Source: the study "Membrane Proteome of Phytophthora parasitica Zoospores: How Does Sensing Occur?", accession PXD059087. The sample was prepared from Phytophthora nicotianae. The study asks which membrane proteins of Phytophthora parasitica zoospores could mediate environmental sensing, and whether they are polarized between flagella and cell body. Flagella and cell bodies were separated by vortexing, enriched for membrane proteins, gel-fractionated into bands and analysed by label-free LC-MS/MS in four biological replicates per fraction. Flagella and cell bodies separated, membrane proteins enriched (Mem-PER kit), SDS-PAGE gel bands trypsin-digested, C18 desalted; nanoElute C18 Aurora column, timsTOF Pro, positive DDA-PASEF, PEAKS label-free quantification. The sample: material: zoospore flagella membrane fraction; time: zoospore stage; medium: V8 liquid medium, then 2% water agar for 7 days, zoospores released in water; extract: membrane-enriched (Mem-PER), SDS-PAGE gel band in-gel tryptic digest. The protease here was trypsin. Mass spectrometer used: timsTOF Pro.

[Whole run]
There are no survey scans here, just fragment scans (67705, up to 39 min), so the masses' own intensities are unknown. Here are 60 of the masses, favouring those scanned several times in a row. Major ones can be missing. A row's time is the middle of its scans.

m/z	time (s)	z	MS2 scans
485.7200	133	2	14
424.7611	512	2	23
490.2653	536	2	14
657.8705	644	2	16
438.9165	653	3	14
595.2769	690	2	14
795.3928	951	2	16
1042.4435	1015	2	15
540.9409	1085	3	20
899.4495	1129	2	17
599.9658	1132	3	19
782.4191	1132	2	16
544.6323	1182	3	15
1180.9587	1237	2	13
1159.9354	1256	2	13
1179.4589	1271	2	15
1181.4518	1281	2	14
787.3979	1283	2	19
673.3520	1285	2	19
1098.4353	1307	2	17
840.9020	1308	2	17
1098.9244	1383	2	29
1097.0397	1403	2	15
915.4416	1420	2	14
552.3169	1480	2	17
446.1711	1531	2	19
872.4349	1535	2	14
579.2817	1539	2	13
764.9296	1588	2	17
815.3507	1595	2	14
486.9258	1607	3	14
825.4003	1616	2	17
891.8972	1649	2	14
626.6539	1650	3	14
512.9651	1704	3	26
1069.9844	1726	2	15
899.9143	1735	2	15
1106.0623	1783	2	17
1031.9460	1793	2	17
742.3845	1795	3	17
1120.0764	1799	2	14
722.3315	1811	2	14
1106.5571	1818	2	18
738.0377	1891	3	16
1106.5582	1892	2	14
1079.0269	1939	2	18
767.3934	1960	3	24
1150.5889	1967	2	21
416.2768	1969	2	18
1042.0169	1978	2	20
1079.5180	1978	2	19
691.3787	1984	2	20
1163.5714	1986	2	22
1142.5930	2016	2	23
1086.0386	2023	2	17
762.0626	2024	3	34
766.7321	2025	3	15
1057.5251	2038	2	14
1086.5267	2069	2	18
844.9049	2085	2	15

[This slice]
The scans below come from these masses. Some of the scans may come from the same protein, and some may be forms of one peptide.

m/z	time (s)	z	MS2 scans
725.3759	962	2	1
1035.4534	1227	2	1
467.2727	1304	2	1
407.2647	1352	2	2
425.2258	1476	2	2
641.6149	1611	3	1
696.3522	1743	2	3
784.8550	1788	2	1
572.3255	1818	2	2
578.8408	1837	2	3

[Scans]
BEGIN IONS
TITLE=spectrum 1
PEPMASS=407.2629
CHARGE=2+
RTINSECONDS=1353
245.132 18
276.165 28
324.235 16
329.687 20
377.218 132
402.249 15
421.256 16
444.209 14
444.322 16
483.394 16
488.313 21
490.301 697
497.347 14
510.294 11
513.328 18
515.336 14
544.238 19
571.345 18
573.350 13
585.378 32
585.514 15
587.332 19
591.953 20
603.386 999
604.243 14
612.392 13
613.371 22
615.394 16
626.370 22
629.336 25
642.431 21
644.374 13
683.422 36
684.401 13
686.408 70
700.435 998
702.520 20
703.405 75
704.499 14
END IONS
Matched peaks: 276.165 [y2]; 377.218 [y3]; 490.301 [y4]; 603.386 [y5]; 700.435 [y6]; 324.235 [b3]; 585.378 [y5-H2O]; 683.422 [y6-NH3]
Rank 1: IPLLTTR (99%)

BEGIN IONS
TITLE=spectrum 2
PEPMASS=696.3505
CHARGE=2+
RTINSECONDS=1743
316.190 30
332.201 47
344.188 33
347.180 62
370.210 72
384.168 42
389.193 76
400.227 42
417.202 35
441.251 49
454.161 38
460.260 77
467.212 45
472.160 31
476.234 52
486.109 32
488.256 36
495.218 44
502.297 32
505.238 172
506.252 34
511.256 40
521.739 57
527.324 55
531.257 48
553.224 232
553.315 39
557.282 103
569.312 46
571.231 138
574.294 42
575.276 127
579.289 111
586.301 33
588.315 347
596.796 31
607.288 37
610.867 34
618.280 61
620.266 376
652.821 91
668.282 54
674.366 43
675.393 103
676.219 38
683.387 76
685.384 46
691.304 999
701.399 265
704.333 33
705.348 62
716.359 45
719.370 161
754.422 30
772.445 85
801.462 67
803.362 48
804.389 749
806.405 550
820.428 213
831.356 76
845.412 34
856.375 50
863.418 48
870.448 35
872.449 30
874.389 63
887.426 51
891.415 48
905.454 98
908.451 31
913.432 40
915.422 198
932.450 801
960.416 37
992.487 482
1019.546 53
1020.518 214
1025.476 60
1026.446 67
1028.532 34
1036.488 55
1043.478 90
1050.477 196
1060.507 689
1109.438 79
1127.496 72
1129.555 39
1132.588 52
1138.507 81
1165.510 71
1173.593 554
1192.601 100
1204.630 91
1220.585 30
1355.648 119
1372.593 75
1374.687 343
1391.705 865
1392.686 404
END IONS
Matched peaks: 505.238 [y5]; 620.266 [y6]; 691.304 [y7]; 804.389 [y8]; 932.450 [y9]; 1060.507 [y10]; 1173.593 [y11]; 332.201 [b3]; 460.260 [b4]; 588.315 [b5]; 701.399 [b6]; 772.445 [b7]; 915.422 [y9-NH3]; 1043.478 [y10-NH3]; 683.387 [b6-H2O]; 754.422 [b7-H2O]; 870.448 [b8-NH3]; 1391.705 [p]; 370.210 [LQQ internal]; 441.251 [QQLA internal]
Rank 1: AFLQQLADSAGDR (99%)
Another precursor seems to contribute: SLSLWSGGVTTER, charge 2, m/z 696.87; its peaks: 719.370 [y7]; 806.405 [y8]; 992.487 [y9]; 1192.601 [y11]

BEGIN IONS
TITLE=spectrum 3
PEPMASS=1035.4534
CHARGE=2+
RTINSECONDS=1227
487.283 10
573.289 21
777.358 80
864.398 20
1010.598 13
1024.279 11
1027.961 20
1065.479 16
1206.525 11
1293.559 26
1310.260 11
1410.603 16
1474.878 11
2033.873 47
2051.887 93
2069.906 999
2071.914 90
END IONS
Matched peaks: 777.358 [y7]; 864.398 [y8]; 1065.479 [y10]; 1410.603 [y13]; 573.289 [b6]; 1206.525 [b12]; 1293.559 [b13]; 2069.906 [p]
Rank 1: GSLDLSSTDENSSPSSEAMR (90%)

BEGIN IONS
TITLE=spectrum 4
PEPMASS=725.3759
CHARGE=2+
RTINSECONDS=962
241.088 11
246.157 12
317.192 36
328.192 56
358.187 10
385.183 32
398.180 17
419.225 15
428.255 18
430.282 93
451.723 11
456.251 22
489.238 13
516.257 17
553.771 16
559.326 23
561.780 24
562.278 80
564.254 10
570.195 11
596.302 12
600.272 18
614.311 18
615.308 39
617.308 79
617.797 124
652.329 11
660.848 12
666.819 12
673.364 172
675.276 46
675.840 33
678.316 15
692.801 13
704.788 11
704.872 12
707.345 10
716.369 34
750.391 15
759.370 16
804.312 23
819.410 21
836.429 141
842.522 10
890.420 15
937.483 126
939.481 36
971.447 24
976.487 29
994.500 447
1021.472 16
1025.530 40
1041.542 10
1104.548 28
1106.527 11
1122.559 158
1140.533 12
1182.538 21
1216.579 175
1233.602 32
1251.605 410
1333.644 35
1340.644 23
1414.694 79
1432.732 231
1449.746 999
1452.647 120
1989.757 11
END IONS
Matched peaks: 246.157 [y2]; 317.192 [y3]; 430.282 [y4]; 559.326 [y5]; 673.364 [y6]; 836.429 [y7]; 937.483 [y8]; 994.500 [y9]; 1122.559 [y10]; 561.780 [y10++]; 1251.605 [y11]; 675.840 [y12++]; 328.192 [b3]; 456.251 [b4]; 614.311 [b6]; 819.410 [y7-NH3]; 976.487 [y9-H2O]; 489.238 [y9-NH3++]; 1104.548 [y10-H2O]; 1233.602 [y11-H2O]; 617.308 [y11-H2O++]; 617.797 [y11-NH3++]; 1333.644 [y12-NH3]; 666.819 [y12-H2O++]; 596.302 [b6-H2O]; 759.370 [b7-H2O]; 428.255 [a4]; 716.369 [p-H2O++]; 1449.746 [p]
Rank 1: VVEQGTYNELAAR (99%)

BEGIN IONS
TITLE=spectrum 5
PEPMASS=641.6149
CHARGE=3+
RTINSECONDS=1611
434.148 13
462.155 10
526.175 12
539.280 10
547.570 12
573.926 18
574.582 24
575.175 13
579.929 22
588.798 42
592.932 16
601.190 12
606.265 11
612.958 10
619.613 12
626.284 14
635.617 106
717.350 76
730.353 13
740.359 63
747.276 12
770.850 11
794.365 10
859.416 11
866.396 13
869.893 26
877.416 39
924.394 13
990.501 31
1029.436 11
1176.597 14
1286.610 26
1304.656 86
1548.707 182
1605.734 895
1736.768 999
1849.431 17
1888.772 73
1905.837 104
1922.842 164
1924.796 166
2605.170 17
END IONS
Matched peaks: 740.359 [y6]; 877.416 [y7]; 990.501 [y8]; 1176.597 [y9]; 588.798 [y9++]; 1304.656 [y10]; 717.350 [y11++]; 1548.707 [y12]; 1605.734 [y13]; 1736.768 [y14]; 747.276 [b7]; 859.416 [y7-H2O]; 1286.610 [y10-H2O]; 794.365 [y13-H2O++]; 924.394 [y15-H2O++]; 601.190 [b6-H2O]; 635.617 [p-H2O+++]; 1922.842 [p]
Rank 1: GEMGDEQWIHSDLYSR (99%)

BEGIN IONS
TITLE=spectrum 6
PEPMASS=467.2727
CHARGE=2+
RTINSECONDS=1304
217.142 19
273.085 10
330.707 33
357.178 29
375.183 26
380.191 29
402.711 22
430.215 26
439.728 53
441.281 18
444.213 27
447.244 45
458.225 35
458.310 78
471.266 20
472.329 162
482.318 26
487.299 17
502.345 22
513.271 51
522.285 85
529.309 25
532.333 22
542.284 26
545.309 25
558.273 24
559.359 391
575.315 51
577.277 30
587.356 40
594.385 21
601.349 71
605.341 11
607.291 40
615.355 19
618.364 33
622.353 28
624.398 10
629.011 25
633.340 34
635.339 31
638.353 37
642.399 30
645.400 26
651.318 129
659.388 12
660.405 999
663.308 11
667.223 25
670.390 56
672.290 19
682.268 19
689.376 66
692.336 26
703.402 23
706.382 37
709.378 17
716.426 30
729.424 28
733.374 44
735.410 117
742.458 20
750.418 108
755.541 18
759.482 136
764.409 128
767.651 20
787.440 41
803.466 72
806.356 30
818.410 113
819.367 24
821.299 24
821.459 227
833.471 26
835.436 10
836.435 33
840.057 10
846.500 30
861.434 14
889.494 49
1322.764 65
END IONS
Matched peaks: 472.329 [y4]; 559.359 [y5]; 660.405 [y6]; 330.707 [y6++]; 759.482 [y7]; 846.500 [y8]; 375.183 [b4]; 575.315 [b6]; 642.399 [y6-H2O]; 742.458 [y7-NH3]; 357.178 [b4-H2O]; 444.213 [b5-H2O]; 670.390 [b7-H2O]
Rank 1: SSVTSLLAR (95%)

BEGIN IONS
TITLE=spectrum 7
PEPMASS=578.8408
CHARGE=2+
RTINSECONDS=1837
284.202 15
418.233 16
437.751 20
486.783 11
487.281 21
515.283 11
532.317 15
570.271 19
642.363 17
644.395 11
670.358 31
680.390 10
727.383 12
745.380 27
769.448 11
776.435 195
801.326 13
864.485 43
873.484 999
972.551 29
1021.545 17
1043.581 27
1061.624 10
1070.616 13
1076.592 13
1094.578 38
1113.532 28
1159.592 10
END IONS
Matched peaks: 532.317 [y5]; 776.435 [y7]; 873.484 [y8]; 972.551 [y9]; 486.783 [y9++]; 1043.581 [y10]; 284.202 [b3]; 515.283 [y5-NH3]; 670.358 [PPFNTI internal]
Rank 1: LAVPPFNTIGK (99%)

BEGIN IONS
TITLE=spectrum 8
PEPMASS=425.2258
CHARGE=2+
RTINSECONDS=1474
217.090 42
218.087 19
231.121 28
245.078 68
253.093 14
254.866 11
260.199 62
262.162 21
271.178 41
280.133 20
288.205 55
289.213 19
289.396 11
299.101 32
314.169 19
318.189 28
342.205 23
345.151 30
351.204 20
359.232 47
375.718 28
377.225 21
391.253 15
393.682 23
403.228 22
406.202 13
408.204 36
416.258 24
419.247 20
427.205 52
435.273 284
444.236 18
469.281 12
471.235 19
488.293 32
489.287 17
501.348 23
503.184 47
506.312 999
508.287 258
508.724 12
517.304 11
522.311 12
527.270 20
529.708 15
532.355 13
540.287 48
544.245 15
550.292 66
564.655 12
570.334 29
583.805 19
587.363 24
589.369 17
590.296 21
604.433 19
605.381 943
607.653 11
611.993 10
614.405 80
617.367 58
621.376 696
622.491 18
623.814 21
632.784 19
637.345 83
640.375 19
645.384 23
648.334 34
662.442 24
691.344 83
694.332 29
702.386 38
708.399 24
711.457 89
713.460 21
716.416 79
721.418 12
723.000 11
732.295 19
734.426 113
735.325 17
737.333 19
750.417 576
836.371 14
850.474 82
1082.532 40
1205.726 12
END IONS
Matched peaks: 288.205 [y2]; 435.273 [y3]; 506.312 [y4]; 605.381 [y5]; 734.426 [y6]; 245.078 [b2]; 271.178 [y2-NH3]; 489.287 [y4-NH3]; 716.416 [y6-H2O]; 544.245 [b5-H2O]
Rank 1: DEVAFLR (95%)

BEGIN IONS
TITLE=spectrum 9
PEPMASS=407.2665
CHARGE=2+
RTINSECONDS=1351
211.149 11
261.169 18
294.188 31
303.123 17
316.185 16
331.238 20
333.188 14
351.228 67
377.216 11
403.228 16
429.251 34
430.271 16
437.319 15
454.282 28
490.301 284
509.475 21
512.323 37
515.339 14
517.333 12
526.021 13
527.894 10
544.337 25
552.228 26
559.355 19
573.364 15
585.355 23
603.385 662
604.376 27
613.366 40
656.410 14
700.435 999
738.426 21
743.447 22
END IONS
Same precursor as scan 1 and at about the same time. The peaks in common include scan 1's y3, y4, y5 and y6.
Matched peaks: 377.216 [y3]; 490.301 [y4]; 603.385 [y5]; 700.435 [y6]; 437.319 [b4]
Rank 1: IPLLTTR (95%)

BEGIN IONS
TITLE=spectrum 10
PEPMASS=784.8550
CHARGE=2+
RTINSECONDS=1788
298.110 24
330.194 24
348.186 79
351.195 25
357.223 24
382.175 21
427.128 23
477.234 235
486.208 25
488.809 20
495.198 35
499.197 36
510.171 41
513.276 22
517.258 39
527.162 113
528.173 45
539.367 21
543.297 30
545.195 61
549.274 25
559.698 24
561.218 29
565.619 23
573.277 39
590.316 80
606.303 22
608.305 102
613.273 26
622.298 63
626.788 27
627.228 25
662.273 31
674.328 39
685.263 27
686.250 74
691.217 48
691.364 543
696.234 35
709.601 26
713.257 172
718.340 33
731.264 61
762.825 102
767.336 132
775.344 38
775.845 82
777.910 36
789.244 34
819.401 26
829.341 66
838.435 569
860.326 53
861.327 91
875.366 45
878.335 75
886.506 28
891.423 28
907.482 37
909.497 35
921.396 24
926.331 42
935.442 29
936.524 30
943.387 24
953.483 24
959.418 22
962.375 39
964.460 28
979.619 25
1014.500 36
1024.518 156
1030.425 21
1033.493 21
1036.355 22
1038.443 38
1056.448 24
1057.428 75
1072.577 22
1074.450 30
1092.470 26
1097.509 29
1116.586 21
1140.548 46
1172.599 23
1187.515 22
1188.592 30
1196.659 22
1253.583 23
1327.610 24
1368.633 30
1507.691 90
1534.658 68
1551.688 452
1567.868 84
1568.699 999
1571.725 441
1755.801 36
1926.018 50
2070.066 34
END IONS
Matched peaks: 348.186 [y3]; 477.234 [y4]; 590.316 [y5]; 691.364 [y6]; 838.435 [y7]; 1024.518 [y8]; 1253.583 [y10]; 731.264 [b6]; 878.335 [b7]; 1092.470 [b9]; 713.257 [b6-H2O]; 860.326 [b7-H2O]; 1074.450 [b9-H2O]; 775.845 [p-H2O++]; 1568.699 [p]
Rank 1: EADNDWFTIESNK (99%)

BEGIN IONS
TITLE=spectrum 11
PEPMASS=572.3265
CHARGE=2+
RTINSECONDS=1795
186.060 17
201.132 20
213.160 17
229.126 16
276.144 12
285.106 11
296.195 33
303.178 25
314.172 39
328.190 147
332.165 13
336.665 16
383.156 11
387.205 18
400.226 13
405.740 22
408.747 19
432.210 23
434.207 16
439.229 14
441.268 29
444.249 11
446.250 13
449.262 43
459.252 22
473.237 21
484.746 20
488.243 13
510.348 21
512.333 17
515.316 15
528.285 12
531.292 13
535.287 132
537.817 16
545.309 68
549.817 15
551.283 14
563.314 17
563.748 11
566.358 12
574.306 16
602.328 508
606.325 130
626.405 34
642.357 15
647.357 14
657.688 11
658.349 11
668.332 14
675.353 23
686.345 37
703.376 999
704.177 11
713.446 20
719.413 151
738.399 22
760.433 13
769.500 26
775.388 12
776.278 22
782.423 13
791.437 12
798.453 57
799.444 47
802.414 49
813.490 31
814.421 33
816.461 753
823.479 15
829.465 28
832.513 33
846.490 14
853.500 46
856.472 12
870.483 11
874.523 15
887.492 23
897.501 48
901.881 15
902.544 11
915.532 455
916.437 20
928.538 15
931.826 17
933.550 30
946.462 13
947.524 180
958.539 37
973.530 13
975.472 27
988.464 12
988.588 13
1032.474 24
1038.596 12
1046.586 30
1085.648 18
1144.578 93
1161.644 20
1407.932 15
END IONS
Matched peaks: 303.178 [y3]; 545.309 [y5]; 602.328 [y6]; 703.376 [y7]; 816.461 [y8]; 915.532 [y9]; 328.190 [b3]; 441.268 [b4]; 528.285 [y5-NH3]; 686.345 [y7-NH3]; 798.453 [y8-H2O]; 799.444 [y8-NH3]; 400.226 [y8-NH3++]; 449.262 [y9-H2O++]; 563.314 [p-H2O++]; 213.160 [IV internal]; 314.172 [LEA internal]
Rank 1: DIVLTGLEAGR (99%)

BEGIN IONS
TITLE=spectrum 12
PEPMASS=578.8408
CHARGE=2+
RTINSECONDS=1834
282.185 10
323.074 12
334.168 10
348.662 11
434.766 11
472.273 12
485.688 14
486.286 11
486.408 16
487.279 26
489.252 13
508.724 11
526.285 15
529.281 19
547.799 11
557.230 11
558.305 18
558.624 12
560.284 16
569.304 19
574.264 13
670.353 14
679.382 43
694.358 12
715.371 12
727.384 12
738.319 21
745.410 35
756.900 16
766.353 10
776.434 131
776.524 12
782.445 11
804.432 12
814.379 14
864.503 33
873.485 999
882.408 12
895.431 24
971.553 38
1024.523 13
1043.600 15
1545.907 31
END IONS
Same precursor as scan 7 and at about the same time. Shared peaks include scan 7's y7, y8 and y10.
Matched peaks: 679.382 [y6]; 776.434 [y7]; 873.485 [y8]; 1043.600 [y10]; 670.353 [PPFNTI internal]
Rank 1: LAVPPFNTIGK (90%)

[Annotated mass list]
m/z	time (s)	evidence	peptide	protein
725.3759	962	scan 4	VVEQGTYNELAAR	ATP-binding cassette sub-family B member 10 (W2KW73)
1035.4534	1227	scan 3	GSLDLSSTDENSSPSSEAMR	Kinesin protein (A0A0W8DYT5)
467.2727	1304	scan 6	SSVTSLLAR	ATP-binding cassette sub-family B member 10 (W2KW73)
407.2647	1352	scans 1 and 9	IPLLTTR	Ubiquitin-fold modifier-conjugating enzyme 1 (A0A0W8CQG0)
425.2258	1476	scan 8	DEVAFLR	Kinesin protein (A0A0W8DYT5)
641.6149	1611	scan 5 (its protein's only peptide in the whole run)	GEMGDEQWIHSDLYSR	Major facilitator superfamily (MFS) profile domain-containing protein (W2M0J5) (rests on one peptide)
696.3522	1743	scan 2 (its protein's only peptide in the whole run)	AFLQQLADSAGDR	Glucanase (W2N0D5) (rests on one peptide)
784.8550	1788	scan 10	EADNDWFTIESNK	Ubiquitin-fold modifier-conjugating enzyme 1 (A0A0W8CQG0)
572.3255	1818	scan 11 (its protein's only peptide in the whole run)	DIVLTGLEAGR	Cytochrome P450 (W2LWS7) (rests on one peptide)
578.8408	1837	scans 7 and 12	LAVPPFNTIGK	a variant or close relative of Kinesin protein (A0A0W8DYT5)

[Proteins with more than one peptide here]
- Scans 1, 9 and 10: 2 peptides of Ubiquitin-fold modifier-conjugating enzyme 1 (AM587_10009766, A0A0W8CQG0). These scans cover residues 16-22 and 51-63 of its 165 residues.
- Scans 3, 7, 8 and 12: 3 peptides of Kinesin protein (AM587_10011782, A0A0W8DYT5) or of its close relatives.
- Scans 4 and 6: 2 peptides of ATP-binding cassette sub-family B member 10 (L917_11656, W2KW73). These scans cover residues 437-445 and 616-628 of its 642 residues.